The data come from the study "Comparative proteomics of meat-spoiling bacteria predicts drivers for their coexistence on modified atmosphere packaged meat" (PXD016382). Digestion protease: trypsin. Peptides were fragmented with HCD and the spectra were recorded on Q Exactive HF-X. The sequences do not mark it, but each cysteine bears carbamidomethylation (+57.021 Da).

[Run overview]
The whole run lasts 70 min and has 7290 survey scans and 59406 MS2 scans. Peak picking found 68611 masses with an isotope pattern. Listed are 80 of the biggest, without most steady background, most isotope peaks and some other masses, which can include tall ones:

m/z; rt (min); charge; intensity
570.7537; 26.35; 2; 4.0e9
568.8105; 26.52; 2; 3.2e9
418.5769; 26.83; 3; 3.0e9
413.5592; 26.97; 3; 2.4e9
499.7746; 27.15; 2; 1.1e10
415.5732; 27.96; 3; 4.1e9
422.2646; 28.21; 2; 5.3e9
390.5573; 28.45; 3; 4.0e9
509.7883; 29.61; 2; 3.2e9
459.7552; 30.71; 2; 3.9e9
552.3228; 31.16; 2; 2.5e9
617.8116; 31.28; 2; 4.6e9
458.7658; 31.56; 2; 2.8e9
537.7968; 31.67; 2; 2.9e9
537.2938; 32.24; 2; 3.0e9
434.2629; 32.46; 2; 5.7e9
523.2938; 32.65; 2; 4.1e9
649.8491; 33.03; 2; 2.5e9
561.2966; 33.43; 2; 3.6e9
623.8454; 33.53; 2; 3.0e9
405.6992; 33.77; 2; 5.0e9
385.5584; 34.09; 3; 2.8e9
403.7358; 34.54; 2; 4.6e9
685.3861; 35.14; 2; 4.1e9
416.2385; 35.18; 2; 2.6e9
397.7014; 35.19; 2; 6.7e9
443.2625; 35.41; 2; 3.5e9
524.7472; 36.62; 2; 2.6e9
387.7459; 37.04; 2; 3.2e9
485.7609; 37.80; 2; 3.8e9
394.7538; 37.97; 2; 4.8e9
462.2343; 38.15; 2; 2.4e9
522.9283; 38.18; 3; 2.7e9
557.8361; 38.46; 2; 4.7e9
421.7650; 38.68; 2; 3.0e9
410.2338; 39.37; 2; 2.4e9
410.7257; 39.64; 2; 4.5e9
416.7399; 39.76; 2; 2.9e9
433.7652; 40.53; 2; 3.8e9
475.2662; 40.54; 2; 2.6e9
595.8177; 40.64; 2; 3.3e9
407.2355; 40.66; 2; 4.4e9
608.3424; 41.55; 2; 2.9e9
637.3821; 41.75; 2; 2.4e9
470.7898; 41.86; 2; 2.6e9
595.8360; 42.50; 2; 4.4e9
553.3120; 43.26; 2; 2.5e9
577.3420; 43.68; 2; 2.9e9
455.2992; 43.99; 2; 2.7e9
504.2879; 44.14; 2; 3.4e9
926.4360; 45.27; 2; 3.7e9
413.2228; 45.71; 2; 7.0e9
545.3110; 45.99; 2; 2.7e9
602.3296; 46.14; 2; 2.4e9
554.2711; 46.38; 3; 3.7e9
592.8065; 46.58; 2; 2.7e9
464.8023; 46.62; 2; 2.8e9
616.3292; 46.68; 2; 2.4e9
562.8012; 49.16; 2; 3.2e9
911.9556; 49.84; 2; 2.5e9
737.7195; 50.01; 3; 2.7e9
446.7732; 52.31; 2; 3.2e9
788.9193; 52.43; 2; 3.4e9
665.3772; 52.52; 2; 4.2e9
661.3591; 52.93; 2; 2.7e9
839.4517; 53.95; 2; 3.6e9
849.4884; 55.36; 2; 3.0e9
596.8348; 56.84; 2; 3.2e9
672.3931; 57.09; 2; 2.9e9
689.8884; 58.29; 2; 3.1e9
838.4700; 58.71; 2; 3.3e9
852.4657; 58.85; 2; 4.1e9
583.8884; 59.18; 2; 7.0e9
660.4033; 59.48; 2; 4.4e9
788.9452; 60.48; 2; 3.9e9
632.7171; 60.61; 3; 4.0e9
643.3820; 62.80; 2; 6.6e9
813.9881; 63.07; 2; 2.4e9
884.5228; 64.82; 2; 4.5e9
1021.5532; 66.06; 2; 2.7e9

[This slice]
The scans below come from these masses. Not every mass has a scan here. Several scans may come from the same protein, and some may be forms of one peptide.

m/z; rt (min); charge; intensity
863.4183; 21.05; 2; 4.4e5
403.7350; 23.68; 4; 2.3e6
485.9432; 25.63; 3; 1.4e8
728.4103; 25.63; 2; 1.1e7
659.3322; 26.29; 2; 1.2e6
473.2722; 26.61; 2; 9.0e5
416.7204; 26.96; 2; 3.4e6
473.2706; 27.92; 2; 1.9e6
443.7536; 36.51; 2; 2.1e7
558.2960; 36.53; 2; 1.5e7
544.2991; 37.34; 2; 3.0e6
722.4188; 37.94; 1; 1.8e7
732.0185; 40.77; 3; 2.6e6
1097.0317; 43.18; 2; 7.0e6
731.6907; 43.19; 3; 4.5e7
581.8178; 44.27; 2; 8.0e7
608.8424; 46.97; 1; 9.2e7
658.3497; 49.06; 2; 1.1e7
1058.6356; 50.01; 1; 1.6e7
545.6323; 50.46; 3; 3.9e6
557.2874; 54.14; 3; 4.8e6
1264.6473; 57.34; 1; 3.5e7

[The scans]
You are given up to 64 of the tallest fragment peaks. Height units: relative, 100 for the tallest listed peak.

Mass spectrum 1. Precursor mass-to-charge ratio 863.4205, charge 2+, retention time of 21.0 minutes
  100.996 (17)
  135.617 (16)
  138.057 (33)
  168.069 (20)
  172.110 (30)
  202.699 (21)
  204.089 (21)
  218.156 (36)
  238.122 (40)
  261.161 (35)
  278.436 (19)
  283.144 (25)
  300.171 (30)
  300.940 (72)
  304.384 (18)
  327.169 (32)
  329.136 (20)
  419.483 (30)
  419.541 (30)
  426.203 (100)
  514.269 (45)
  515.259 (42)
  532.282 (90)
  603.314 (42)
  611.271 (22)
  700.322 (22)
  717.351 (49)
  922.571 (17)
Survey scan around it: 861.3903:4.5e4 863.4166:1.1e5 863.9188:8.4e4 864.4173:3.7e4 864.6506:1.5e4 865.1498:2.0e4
First choice: unidentified

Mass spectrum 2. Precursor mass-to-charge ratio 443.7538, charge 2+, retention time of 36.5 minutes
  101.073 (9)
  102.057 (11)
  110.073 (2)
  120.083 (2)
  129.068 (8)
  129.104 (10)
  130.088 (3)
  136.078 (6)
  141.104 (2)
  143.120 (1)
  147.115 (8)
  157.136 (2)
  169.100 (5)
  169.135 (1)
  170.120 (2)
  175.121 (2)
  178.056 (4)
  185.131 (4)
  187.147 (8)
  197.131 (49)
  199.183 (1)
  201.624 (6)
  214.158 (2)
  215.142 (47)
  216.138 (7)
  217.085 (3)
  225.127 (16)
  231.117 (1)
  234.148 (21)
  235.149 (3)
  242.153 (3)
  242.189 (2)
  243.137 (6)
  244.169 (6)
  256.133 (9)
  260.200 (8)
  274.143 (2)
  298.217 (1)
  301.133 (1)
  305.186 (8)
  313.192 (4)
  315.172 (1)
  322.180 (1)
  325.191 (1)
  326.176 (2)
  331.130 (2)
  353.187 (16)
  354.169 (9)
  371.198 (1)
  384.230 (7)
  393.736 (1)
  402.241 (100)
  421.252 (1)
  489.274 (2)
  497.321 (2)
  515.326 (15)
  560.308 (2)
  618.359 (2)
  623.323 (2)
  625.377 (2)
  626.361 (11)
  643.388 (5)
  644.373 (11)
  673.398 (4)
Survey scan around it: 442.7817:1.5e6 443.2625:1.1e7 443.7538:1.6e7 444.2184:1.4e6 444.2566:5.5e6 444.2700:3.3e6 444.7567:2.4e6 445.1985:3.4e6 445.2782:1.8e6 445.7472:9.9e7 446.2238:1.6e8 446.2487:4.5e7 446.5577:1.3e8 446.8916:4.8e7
First choice: EIEIPASK
ID confidence: 0.99
Source protein: DNA-binding protein HU (KII88_07705, A0AB35G0M5, Leuconostoc gelidum)
Interpreted peaks: [(147.115, "y1"), (234.148, "y2"), (305.186, "y3"), (402.241, "y4"), (201.624, "y4^2+"), (515.326, "y5"), (644.373, "y6"), (243.137, "b2"), (129.104, "y1-H2O"), (130.088, "y1-NH3"), (216.138, "y2-H2O"), (384.230, "y4-H2O"), (626.361, "y6-H2O"), (225.127, "b2-H2O"), (354.169, "b3-H2O"), (102.057, "a1"), (215.142, "a2"), (141.104, "int(PA-CO)"), (169.100, "int(PA)"), (256.133, "int(PAS)")]

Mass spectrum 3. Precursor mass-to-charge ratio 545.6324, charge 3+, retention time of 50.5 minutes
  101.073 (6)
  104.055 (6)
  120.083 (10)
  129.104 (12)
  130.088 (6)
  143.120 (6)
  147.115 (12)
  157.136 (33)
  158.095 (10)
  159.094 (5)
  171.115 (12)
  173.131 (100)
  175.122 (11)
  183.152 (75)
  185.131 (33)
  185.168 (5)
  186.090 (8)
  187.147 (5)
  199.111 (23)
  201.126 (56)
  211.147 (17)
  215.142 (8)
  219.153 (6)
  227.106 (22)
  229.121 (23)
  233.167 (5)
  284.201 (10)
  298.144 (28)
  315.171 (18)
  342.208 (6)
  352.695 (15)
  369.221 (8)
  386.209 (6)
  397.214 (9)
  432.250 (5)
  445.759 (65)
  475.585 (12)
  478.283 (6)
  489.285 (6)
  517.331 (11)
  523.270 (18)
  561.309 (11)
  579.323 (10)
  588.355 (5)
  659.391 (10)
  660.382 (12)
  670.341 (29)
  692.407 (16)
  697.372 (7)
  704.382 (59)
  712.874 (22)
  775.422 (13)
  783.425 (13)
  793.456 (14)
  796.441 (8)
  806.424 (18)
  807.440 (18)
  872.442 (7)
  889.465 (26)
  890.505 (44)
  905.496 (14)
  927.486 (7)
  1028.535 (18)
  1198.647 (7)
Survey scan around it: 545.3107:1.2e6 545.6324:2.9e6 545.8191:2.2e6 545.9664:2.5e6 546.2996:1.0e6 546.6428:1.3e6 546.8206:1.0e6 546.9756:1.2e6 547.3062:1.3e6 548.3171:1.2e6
First choice: PIPEAVTMVNHLADK
ID confidence: 0.95
Source protein: TIGR01457 family HAD-type hydrolase (CNY62_08355, A0A1D2K067)
Interpreted peaks: [(147.115, "y1"), (697.372, "y6"), (796.441, "y7"), (927.486, "y8"), (1028.535, "y9"), (1198.647, "y11"), (712.874, "y13^2+"), (475.585, "y13^3+"), (211.147, "b2"), (129.104, "y1-H2O"), (130.088, "y1-NH3"), (315.171, "y3-H2O"), (183.152, "a2"), (104.055, "imm. M")]

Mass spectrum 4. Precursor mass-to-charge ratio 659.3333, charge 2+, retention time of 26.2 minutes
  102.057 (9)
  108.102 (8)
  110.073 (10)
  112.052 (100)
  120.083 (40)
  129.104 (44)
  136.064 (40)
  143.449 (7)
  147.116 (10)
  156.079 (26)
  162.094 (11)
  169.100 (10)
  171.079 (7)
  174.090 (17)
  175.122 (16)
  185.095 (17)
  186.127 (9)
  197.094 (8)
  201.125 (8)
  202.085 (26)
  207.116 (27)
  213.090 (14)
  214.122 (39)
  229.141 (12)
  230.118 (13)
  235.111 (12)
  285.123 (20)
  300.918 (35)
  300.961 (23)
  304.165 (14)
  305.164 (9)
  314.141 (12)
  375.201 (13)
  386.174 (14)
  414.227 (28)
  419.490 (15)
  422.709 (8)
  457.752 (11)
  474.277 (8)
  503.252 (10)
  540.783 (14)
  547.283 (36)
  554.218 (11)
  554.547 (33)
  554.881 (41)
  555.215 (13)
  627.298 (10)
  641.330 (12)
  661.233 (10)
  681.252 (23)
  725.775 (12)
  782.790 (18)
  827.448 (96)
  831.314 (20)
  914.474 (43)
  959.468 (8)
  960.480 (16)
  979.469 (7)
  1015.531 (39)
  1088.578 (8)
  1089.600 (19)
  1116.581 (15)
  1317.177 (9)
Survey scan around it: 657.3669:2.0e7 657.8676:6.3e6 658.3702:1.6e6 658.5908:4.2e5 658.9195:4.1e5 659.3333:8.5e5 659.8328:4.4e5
First choice: NSTTSPQQVAER
ID confidence: 0.99
Source protein: TIGR01457 family HAD-type hydrolase (CNY62_08355, A0A1D2K067)
Interpreted peaks: [(175.122, "y1"), (304.165, "y2"), (375.201, "y3"), (474.277, "y4"), (827.448, "y7"), (414.227, "y7^2+"), (914.474, "y8"), (1015.531, "y9"), (1116.581, "y10"), (202.085, "b2"), (285.123, "b3-H2O"), (386.174, "b4-H2O"), (174.090, "a2"), (102.057, "imm. E")]

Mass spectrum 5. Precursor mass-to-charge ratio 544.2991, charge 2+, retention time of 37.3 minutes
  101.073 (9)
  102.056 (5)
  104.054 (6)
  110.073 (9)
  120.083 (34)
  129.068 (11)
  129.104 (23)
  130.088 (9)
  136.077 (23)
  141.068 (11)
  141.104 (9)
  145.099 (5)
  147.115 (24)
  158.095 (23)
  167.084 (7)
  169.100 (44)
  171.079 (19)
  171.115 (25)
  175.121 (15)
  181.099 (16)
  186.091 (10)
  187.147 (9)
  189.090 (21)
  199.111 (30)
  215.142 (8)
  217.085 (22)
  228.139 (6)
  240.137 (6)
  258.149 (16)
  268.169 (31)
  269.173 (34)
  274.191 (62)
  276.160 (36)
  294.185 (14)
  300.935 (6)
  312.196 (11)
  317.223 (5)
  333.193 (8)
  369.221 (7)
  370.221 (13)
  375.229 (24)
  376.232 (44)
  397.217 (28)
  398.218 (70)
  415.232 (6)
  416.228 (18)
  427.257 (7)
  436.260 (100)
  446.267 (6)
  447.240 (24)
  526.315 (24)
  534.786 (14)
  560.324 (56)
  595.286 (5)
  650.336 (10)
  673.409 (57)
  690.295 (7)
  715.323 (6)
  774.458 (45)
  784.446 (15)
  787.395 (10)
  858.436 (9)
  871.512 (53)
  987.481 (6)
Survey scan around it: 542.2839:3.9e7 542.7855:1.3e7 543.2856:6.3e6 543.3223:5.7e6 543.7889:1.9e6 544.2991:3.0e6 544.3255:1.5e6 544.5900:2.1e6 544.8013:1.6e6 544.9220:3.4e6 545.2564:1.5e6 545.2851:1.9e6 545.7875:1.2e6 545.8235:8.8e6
First choice: TDPTLLNASR
ID confidence: 0.99
Source protein: Signal recognition particle protein (ffh, A0A1D2K7G6)
Interpreted peaks: [(175.121, "y1"), (333.193, "y3"), (447.240, "y4"), (560.324, "y5"), (673.409, "y6"), (774.458, "y7"), (871.512, "y8"), (436.260, "y8^2+"), (217.085, "b2"), (158.095, "y1-NH3"), (427.257, "y8-H2O^2+"), (189.090, "a2"), (294.185, "int(PTL-H2O)"), (312.196, "int(PTL)")]
Apparently also in the isolation window: NAQEAMEAHNFDVR, charge 3, m/z 544.59; its peaks: b2 186.091, y2 274.191, y5 650.336, y6 787.395, y7 858.436, y8 987.481

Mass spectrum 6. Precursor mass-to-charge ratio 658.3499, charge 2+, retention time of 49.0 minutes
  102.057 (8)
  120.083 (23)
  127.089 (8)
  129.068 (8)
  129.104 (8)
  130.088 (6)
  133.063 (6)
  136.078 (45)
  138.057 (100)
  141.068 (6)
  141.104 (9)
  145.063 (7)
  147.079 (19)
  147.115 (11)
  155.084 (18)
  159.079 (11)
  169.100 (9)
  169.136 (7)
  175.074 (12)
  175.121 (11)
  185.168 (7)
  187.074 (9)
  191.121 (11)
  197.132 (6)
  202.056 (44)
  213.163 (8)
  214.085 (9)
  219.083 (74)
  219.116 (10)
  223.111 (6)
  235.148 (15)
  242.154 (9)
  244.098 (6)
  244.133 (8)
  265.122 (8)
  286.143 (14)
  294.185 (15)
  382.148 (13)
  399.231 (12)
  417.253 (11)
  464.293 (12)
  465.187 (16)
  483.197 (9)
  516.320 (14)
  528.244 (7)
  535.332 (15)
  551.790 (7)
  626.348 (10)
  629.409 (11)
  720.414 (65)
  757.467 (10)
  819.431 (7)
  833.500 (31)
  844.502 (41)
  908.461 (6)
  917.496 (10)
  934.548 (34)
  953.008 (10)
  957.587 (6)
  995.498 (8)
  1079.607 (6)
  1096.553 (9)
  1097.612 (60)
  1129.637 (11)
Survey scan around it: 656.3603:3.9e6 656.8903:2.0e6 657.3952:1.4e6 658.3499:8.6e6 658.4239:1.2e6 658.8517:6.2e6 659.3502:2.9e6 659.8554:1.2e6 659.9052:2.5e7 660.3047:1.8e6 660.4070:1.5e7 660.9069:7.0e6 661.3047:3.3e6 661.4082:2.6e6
First choice: AM(ox)YTIGQAGLFK
ID confidence: 0.99
Source protein: TIGR01457 family HAD-type hydrolase (CNY62_08355, A0A1D2K067)
Interpreted peaks: [(147.115, "y1"), (294.185, "y2"), (464.293, "y4"), (535.332, "y5"), (720.414, "y7"), (833.500, "y8"), (417.253, "y8^2+"), (934.548, "y9"), (1097.612, "y10"), (219.083, "b2"), (382.148, "b3"), (483.197, "b4"), (129.104, "y1-H2O"), (130.088, "y1-NH3"), (1079.607, "y10-H2O"), (155.084, "b2-CH4SO"), (465.187, "b4-H2O"), (626.348, "parent-CH4SO^2+"), (129.068, "int(AG)"), (242.154, "int(AGL)"), (265.122, "int(YT)"), (120.083, "imm. F"), (136.078, "imm. Y")]

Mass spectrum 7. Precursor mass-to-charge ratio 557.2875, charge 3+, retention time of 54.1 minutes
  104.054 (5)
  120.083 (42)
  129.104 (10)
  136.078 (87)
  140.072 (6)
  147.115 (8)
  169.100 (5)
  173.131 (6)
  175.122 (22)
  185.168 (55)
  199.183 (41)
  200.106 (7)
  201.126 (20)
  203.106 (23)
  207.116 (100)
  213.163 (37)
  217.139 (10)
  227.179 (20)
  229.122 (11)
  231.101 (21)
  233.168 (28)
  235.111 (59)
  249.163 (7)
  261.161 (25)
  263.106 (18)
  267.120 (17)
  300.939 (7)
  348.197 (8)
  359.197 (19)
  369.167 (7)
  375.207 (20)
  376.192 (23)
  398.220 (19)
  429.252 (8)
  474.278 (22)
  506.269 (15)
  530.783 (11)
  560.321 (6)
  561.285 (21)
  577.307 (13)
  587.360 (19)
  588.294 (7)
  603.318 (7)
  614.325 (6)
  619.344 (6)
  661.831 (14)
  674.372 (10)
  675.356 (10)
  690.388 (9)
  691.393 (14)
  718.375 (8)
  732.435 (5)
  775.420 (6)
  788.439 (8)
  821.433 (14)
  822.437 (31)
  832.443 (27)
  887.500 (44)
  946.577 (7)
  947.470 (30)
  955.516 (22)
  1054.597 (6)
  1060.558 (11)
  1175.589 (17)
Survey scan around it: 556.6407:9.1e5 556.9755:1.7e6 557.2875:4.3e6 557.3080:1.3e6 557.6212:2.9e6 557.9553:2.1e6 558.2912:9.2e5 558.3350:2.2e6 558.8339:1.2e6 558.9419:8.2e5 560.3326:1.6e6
First choice: AYLFDLDGTIYHGGK
ID confidence: 0.99
Source protein: TIGR01457 family HAD-type hydrolase (CNY62_08355, A0A1D2K067)
Interpreted peaks: [(147.115, "y1"), (261.161, "y3"), (398.220, "y4"), (561.285, "y5"), (674.372, "y6"), (775.420, "y7"), (832.443, "y8"), (947.470, "y9"), (1060.558, "y10"), (530.783, "y10^2+"), (1175.589, "y11"), (588.294, "y11^2+"), (661.831, "y12^2+"), (718.375, "y13^2+"), (235.111, "b2"), (348.197, "b3"), (129.104, "y1-H2O"), (207.116, "a2"), (201.126, "int(DL-CO)"), (229.122, "int(DL)"), (263.106, "int(FD)"), (376.192, "int(LFD)"), (120.083, "imm. F"), (136.078, "imm. Y")]

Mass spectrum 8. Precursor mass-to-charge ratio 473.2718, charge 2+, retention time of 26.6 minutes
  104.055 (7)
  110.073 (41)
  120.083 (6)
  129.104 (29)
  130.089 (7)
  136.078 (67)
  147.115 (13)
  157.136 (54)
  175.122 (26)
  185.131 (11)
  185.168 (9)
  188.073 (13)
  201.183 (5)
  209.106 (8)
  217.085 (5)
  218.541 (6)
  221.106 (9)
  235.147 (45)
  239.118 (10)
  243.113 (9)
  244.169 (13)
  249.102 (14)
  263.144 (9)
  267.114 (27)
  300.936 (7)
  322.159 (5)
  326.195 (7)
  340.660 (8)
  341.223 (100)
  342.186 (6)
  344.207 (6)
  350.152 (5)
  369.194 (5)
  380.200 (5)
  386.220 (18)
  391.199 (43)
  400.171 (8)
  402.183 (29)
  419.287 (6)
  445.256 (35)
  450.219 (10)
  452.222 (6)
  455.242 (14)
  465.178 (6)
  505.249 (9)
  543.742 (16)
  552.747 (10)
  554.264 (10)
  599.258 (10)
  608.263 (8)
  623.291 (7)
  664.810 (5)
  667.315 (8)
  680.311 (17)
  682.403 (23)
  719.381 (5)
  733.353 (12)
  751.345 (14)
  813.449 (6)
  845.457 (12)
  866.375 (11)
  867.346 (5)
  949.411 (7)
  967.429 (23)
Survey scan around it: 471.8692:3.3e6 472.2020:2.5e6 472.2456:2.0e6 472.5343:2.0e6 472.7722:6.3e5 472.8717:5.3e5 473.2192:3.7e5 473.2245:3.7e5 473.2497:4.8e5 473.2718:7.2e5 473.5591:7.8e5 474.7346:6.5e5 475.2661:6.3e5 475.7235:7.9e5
First choice: VYNQVPPK selected as M+1
ID confidence: 0.99
Source protein: Transcriptional regulator (ytcD, A0A1D2KGF9)
Interpreted peaks: [(147.115, "y1"), (244.169, "y2"), (341.223, "y3"), (682.403, "y6"), (845.457, "y7"), (263.144, "b2"), (505.249, "b4"), (129.104, "y1-H2O"), (130.089, "y1-NH3"), (235.147, "a2"), (136.078, "imm. Y")]

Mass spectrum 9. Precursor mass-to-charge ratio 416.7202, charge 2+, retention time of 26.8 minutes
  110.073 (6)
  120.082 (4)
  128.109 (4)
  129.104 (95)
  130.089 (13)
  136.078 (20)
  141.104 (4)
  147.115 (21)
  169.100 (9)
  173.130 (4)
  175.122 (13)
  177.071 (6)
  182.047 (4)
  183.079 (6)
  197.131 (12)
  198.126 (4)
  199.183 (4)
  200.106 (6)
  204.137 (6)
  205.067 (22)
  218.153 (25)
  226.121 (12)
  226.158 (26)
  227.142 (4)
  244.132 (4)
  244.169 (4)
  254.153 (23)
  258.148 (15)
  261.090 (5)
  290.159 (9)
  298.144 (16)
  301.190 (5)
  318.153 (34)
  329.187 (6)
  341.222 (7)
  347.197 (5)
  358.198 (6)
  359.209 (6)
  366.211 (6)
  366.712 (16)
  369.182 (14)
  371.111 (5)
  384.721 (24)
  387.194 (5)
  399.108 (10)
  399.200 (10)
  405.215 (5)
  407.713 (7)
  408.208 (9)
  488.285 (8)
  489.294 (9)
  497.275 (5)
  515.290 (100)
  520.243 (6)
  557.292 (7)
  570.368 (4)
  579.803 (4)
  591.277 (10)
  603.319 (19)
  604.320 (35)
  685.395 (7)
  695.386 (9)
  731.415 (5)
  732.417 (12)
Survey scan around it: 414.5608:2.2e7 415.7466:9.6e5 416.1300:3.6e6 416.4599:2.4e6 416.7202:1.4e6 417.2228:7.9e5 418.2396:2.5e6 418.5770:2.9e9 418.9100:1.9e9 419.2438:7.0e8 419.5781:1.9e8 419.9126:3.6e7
First choice: M(ox)GIPAEAK
ID confidence: 0.99
Source protein: TIGR01457 family HAD-type hydrolase (CNY62_08355, A0A1D2K067)
Interpreted peaks: [(147.115, "y1"), (218.153, "y2"), (347.197, "y3"), (515.290, "y5"), (258.148, "y5^2+"), (685.395, "y7"), (205.067, "b2"), (318.153, "b3"), (129.104, "y1-H2O"), (130.089, "y1-NH3"), (329.187, "y3-H2O"), (497.275, "y5-H2O"), (254.153, "b3-CH4SO"), (177.071, "a2"), (290.159, "a3"), (384.721, "parent-CH4SO^2+"), (407.713, "parent-H2O^2+"), (408.208, "parent-NH3^2+"), (298.144, "int(PAE)"), (369.182, "int(PAEA)")]

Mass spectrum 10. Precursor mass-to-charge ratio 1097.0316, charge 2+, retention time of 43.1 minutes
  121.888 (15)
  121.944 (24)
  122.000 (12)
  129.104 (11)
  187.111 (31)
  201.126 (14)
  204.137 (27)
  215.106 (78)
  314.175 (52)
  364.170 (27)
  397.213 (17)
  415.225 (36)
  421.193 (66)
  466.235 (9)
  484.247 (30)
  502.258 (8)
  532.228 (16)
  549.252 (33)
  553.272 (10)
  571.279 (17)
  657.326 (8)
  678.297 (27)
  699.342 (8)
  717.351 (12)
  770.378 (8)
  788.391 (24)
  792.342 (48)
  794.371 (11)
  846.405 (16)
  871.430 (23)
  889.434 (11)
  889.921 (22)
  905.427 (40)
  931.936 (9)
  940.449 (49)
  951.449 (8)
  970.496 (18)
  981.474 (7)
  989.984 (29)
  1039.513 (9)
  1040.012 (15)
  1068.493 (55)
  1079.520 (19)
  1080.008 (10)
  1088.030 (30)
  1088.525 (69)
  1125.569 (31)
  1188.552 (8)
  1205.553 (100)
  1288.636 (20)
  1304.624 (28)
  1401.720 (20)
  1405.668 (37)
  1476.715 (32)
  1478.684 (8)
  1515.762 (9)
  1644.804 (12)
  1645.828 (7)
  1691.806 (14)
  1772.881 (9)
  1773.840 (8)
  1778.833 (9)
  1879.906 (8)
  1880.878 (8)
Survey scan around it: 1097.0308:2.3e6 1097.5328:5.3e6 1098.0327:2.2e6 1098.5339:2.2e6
First choice: DVVTSSQATVHYLNEQGCGK
ID confidence: 0.99
Source protein: TIGR01457 family HAD-type hydrolase (CNY62_08355, A0A1D2K067)
Interpreted peaks: [(204.137, "y2"), (364.170, "y3"), (421.193, "y4"), (549.252, "y5"), (678.297, "y6"), (792.342, "y7"), (905.427, "y8"), (1068.493, "y9"), (1205.553, "y10"), (1304.624, "y11"), (1405.668, "y12"), (1476.715, "y13"), (1691.806, "y15"), (846.405, "y15^2+"), (1778.833, "y16"), (889.921, "y16^2+"), (940.449, "y17^2+"), (989.984, "y18^2+"), (1039.513, "y19^2+"), (215.106, "b2"), (314.175, "b3"), (415.225, "b4"), (502.258, "b5"), (717.351, "b7"), (788.391, "b8"), (889.434, "b9"), (1125.569, "b11"), (1288.636, "b12"), (1401.720, "b13"), (1515.762, "b14"), (1644.804, "b15"), (1772.881, "b16"), (129.104, "y1-H2O"), (532.228, "y5-NH3"), (794.371, "y14-NH3^2+"), (931.936, "y17-NH3^2+"), (981.474, "y18-NH3^2+"), (397.213, "b4-H2O"), (484.247, "b5-H2O"), (571.279, "b6-H2O"), (699.342, "b7-H2O"), (770.378, "b8-H2O"), (871.430, "b9-H2O"), (970.496, "b10-H2O"), (187.111, "a2"), (1088.030, "parent-H2O^2+"), (1088.525, "parent-NH3^2+"), (201.126, "int(VT)"), (1040.012, "y19^2+ 13C")]

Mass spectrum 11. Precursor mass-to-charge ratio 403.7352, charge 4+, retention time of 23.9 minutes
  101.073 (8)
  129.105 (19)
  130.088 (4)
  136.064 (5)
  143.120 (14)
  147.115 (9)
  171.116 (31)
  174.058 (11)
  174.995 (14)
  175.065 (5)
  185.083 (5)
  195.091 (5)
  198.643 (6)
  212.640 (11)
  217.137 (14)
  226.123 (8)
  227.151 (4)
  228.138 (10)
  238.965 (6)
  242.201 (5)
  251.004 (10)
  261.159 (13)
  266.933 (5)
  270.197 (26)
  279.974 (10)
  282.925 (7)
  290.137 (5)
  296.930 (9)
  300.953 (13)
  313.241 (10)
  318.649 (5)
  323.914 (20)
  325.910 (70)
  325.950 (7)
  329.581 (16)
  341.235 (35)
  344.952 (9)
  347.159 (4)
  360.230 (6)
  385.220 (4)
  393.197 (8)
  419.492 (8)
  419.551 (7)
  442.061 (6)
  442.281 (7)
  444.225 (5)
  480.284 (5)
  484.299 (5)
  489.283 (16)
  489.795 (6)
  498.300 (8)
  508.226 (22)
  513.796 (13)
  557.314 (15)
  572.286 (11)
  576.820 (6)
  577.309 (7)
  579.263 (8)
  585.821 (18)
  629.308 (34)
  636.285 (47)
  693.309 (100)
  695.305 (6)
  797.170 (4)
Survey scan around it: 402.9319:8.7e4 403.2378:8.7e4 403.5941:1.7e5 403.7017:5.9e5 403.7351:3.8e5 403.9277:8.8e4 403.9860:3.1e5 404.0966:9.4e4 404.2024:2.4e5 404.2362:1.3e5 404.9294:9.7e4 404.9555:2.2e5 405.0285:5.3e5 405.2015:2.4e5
First choice: RIATGSGRPVQEVNK
ID confidence: 0.99
Source protein: Signal recognition particle protein (ffh, A0A1D2K7G6)
Interpreted peaks: [(147.115, "y1"), (261.159, "y2"), (360.230, "y3"), (513.796, "y9^2+"), (557.314, "y10^2+"), (585.821, "y11^2+"), (270.197, "b2"), (341.235, "b3"), (442.281, "b4"), (498.300, "b10^2+"), (129.105, "y1-H2O"), (130.088, "y1-NH3"), (576.820, "y11-H2O^2+"), (577.309, "y11-NH3^2+"), (212.640, "b4-H2O^2+"), (242.201, "a2"), (313.241, "a3"), (101.073, "imm. Q")]
Apparently also in the isolation window: LGGADM(ox)AR, charge 2, m/z 403.70; its peaks: b2 171.116, b3 228.138, y3 393.197, y4 508.226, y5 579.263, y6 636.285, y7 693.309

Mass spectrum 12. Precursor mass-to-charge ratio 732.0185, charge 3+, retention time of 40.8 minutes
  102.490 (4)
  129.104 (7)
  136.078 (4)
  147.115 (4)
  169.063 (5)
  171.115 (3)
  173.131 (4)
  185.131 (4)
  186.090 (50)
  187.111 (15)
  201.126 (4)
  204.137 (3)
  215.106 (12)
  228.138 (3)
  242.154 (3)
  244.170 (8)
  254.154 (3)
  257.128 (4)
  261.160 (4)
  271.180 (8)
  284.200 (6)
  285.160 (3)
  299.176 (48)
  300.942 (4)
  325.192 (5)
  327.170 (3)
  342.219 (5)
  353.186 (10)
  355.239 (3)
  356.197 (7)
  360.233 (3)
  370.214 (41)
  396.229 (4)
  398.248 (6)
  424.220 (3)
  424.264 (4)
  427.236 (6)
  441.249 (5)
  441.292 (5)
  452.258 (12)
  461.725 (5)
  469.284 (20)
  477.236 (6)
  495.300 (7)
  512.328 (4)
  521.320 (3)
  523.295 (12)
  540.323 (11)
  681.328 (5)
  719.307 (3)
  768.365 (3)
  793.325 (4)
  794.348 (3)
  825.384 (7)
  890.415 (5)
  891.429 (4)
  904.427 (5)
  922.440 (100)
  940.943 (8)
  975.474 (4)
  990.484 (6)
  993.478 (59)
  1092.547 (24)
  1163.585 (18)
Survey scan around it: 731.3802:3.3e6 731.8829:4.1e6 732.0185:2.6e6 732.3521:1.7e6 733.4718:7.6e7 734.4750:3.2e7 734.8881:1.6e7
Relative to scan 10, this peptide measures about 0.99 Da heavier. Recurring here: scan 10's b2 and y2. Shifted by that mass, divided by the ion's charge: that scan's y7 to 793.325, y16^2+ to 890.415, y17^2+ to 940.943, y18^2+ to 990.484.
First choice: DVVTSSQATVHYLN(deam)EQGCGK
ID confidence: 0.55
Other possibilities: DVVTSSQATVHYLNEQ(deam)GCGK [0.05]
Source protein: TIGR01457 family HAD-type hydrolase (CNY62_08355, A0A1D2K067), if the peptide is right
Interpreted peaks (first sequence): [(147.115, "y1"), (204.137, "y2"), (793.325, "y7"), (890.415, "y16^2+"), (940.943, "y17^2+"), (990.484, "y18^2+"), (215.106, "b2"), (129.104, "y1-H2O"), (187.111, "a2"), (136.078, "imm. Y")]

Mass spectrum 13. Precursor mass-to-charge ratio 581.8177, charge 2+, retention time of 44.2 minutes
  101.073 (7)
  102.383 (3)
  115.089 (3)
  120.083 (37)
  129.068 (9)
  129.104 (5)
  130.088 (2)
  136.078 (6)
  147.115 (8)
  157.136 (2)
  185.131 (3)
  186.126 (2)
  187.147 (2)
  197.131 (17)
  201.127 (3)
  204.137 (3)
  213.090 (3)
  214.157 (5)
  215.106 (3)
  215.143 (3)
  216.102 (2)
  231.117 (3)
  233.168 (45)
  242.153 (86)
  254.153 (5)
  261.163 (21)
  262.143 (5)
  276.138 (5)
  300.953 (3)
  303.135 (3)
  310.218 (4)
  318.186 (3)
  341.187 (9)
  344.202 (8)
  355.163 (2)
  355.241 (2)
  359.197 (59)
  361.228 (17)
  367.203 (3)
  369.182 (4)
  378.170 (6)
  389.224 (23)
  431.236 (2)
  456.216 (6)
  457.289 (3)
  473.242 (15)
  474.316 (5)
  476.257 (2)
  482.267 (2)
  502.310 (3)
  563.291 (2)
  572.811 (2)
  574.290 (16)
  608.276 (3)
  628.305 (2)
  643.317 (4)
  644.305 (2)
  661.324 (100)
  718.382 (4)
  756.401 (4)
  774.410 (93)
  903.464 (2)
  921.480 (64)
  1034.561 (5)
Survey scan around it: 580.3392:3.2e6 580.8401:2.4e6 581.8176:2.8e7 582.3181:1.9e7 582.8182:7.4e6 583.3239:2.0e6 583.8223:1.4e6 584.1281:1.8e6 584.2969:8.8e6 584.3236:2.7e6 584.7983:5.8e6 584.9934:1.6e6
First choice: GALFISTNPDK
ID confidence: 0.99
Source protein: TIGR01457 family HAD-type hydrolase (CNY62_08355, A0A1D2K067)
Interpreted peaks: [(147.115, "y1"), (262.143, "y2"), (359.197, "y3"), (473.242, "y4"), (574.290, "y5"), (661.324, "y6"), (774.410, "y7"), (921.480, "y8"), (1034.561, "y9"), (129.068, "b2"), (242.153, "b3"), (389.224, "b4"), (502.310, "b5"), (129.104, "y1-H2O"), (130.088, "y1-NH3"), (341.187, "y3-H2O"), (456.216, "y4-NH3"), (643.317, "y6-H2O"), (756.401, "y7-H2O"), (903.464, "y8-H2O"), (101.073, "a2"), (214.157, "a3"), (361.228, "a4"), (474.316, "a5"), (572.811, "parent-H2O^2+"), (157.136, "int(AL-CO)"), (185.131, "int(AL)"), (201.127, "int(IS)"), (213.090, "int(PD)"), (216.102, "int(TN)"), (233.168, "int(LF-CO)"), (261.163, "int(LF)"), (303.135, "int(STN)"), (120.083, "imm. F")]

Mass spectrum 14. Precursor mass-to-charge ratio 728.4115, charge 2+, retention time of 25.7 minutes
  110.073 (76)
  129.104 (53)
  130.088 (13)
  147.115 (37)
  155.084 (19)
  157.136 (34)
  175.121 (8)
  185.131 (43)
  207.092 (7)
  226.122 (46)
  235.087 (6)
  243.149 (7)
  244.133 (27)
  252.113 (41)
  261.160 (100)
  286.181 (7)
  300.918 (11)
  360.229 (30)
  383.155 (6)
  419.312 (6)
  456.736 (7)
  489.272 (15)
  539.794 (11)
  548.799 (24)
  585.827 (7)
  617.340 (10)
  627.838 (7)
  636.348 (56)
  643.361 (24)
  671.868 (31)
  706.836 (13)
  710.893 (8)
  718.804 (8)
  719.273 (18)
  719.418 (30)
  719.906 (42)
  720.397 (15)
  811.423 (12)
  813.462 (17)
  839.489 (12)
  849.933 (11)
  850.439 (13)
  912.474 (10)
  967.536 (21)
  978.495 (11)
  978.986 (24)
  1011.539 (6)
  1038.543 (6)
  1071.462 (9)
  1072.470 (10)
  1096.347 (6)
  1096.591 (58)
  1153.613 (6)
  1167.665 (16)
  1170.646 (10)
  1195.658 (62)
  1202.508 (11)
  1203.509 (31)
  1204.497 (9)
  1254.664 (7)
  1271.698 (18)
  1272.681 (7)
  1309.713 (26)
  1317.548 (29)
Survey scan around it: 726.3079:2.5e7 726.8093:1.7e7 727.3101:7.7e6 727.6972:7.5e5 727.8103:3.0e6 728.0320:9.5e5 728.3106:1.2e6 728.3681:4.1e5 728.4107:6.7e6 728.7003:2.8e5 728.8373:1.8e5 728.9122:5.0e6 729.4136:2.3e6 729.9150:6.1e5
Compared with scan 11, this peptide measures about 156.10 Da lighter. The peaks in common include scan 11's y1, y2, y3 and y11^2+. Moved by the same mass: scan 11's b3 to 185.131 (b2 here), b4 to 286.181 (b3 here).
First choice: IATGSGRPVQEVNK
ID confidence: 0.98
Source protein: Signal recognition particle protein (ffh, A0A1D2K7G6)
Interpreted peaks: [(147.115, "y1"), (261.160, "y2"), (360.229, "y3"), (489.272, "y4"), (617.340, "y5"), (813.462, "y7"), (1170.646, "y11"), (585.827, "y11^2+"), (1271.698, "y12"), (636.348, "y12^2+"), (671.868, "y13^2+"), (185.131, "b2"), (286.181, "b3"), (643.361, "b7"), (839.489, "b9"), (1096.591, "b11"), (548.799, "b11^2+"), (1195.658, "b12"), (1309.713, "b13"), (129.104, "y1-H2O"), (130.088, "y1-NH3"), (243.149, "y2-H2O"), (244.133, "y2-NH3"), (1153.613, "y11-NH3"), (1254.664, "y12-NH3"), (627.838, "y12-NH3^2+"), (539.794, "b11-H2O^2+"), (157.136, "a2"), (1167.665, "a12")]

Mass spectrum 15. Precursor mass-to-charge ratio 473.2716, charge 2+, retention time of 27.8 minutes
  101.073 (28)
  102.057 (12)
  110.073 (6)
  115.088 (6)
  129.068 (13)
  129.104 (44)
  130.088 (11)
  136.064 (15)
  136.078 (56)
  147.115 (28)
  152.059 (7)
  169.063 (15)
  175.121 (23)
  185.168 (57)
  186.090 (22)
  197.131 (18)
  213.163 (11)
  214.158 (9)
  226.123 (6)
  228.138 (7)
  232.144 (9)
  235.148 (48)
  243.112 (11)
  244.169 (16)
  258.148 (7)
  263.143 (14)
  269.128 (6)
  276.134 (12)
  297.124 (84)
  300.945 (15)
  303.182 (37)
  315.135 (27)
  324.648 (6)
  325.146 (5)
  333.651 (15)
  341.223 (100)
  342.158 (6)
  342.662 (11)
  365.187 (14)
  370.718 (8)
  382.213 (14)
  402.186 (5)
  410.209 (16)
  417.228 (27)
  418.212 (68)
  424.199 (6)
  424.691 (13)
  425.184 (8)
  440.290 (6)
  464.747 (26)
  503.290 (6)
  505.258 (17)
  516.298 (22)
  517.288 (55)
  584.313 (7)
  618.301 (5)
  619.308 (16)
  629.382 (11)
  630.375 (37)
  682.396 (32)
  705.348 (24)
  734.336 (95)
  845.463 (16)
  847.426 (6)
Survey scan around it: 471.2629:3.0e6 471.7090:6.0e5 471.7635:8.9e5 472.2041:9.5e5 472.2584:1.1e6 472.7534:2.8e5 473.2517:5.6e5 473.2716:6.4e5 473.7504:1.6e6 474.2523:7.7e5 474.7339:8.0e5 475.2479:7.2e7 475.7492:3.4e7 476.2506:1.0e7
First choice: VYNQVPPK selected as M+1
ID confidence: 0.99
Source protein: Transcriptional regulator (ytcD, A0A1D2KGF9)
Interpreted peaks: [(147.115, "y1"), (244.169, "y2"), (341.223, "y3"), (440.290, "y4"), (682.396, "y6"), (845.463, "y7"), (263.143, "b2"), (129.104, "y1-H2O"), (130.088, "y1-NH3"), (235.148, "a2"), (101.073, "imm. Q"), (136.078, "imm. Y")]

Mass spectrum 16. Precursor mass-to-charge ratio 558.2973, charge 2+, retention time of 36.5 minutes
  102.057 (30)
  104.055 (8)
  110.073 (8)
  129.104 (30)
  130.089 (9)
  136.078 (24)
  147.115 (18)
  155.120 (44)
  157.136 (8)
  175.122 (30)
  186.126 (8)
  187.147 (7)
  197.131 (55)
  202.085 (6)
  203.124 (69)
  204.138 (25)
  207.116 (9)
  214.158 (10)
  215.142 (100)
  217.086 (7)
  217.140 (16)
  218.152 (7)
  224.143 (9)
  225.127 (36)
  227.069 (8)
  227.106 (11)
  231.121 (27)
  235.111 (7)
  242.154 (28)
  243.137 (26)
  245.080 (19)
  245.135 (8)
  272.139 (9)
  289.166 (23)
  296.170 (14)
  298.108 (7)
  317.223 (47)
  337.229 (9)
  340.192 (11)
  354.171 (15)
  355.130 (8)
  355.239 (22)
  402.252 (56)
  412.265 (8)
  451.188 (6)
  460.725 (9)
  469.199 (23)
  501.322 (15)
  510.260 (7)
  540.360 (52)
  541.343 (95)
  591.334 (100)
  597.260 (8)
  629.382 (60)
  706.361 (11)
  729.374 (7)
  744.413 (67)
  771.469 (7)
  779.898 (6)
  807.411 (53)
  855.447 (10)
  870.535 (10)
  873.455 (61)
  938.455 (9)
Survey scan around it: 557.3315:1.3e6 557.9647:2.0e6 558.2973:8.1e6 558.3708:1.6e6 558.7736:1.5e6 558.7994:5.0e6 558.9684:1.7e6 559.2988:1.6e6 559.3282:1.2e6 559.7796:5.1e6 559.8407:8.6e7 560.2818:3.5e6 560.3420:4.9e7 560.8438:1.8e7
First choice: ELEDAGVINR
ID confidence: 0.99
Source protein: Transcriptional regulator (ytcD, A0A1D2KGF9)
Interpreted peaks: [(175.122, "y1"), (289.166, "y2"), (402.252, "y3"), (501.322, "y4"), (629.382, "y6"), (744.413, "y7"), (873.455, "y8"), (243.137, "b2"), (272.139, "y2-NH3"), (855.447, "y8-H2O"), (225.127, "b2-H2O"), (354.171, "b3-H2O"), (469.199, "b4-H2O"), (597.260, "b6-H2O"), (102.057, "a1"), (215.142, "a2")]

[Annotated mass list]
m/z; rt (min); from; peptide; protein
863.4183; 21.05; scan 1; unknown; -
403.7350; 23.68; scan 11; RIATGSGRPVQEVNK; ffh
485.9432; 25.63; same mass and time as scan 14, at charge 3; IATGSGRPVQEVNK; ffh
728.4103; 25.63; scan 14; IATGSGRPVQEVNK; ffh
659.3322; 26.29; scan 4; NSTTSPQQVAER; TIGR01457 family HAD-type hydrolase (A0A1D2K067)
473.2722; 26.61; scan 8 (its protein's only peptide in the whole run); VYNQVPPK selected as M+1; ytcD (rests on one peptide)
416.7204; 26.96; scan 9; M(ox)GIPAEAK; TIGR01457 family HAD-type hydrolase (A0A1D2K067)
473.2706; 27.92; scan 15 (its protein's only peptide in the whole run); VYNQVPPK selected as M+1; ytcD (rests on one peptide)
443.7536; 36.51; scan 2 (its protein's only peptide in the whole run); EIEIPASK; DNA-binding protein HU (A0AB35G0M5) (rests on one peptide)
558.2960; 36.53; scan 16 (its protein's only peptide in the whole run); ELEDAGVINR; ytcD (rests on one peptide)
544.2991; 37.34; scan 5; TDPTLLNASR; ffh
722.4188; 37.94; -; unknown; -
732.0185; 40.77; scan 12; DVVTSSQATVHYLN(deam)EQGCGK (uncertain); TIGR01457 family HAD-type hydrolase (A0A1D2K067), if the peptide is right
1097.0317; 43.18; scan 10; DVVTSSQATVHYLNEQGCGK; TIGR01457 family HAD-type hydrolase (A0A1D2K067)
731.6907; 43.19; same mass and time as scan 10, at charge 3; DVVTSSQATVHYLNEQGCGK; TIGR01457 family HAD-type hydrolase (A0A1D2K067)
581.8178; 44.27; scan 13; GALFISTNPDK; TIGR01457 family HAD-type hydrolase (A0A1D2K067)
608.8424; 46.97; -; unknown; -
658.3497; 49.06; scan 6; AM(ox)YTIGQAGLFK; TIGR01457 family HAD-type hydrolase (A0A1D2K067)
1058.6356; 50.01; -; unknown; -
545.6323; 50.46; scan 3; PIPEAVTMVNHLADK; TIGR01457 family HAD-type hydrolase (A0A1D2K067)
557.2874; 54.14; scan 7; AYLFDLDGTIYHGGK; TIGR01457 family HAD-type hydrolase (A0A1D2K067)
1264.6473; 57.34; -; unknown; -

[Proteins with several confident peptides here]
- Scans 3, 4, 6, 7, 9, 10 and 13: 7 peptides of TIGR01457 family HAD-type hydrolase (CNY62_08355, A0A1D2K067). These scans cover residues 6-35, 45-56, 60-99 and 139-149 of its 254 residues. Scan 12 may belong here too.
- Scans 5, 11 and 14: 3 peptides of Signal recognition particle protein (ffh, A0A1D2K7G6). These scans cover residues 389-398 and 401-415 of its 454 residues.
- Scans 8, 15 and 16: 2 peptides of Transcriptional regulator (ytcD, A0A1D2KGF9). These scans cover residues 56-65 and 67-74 of its 121 residues.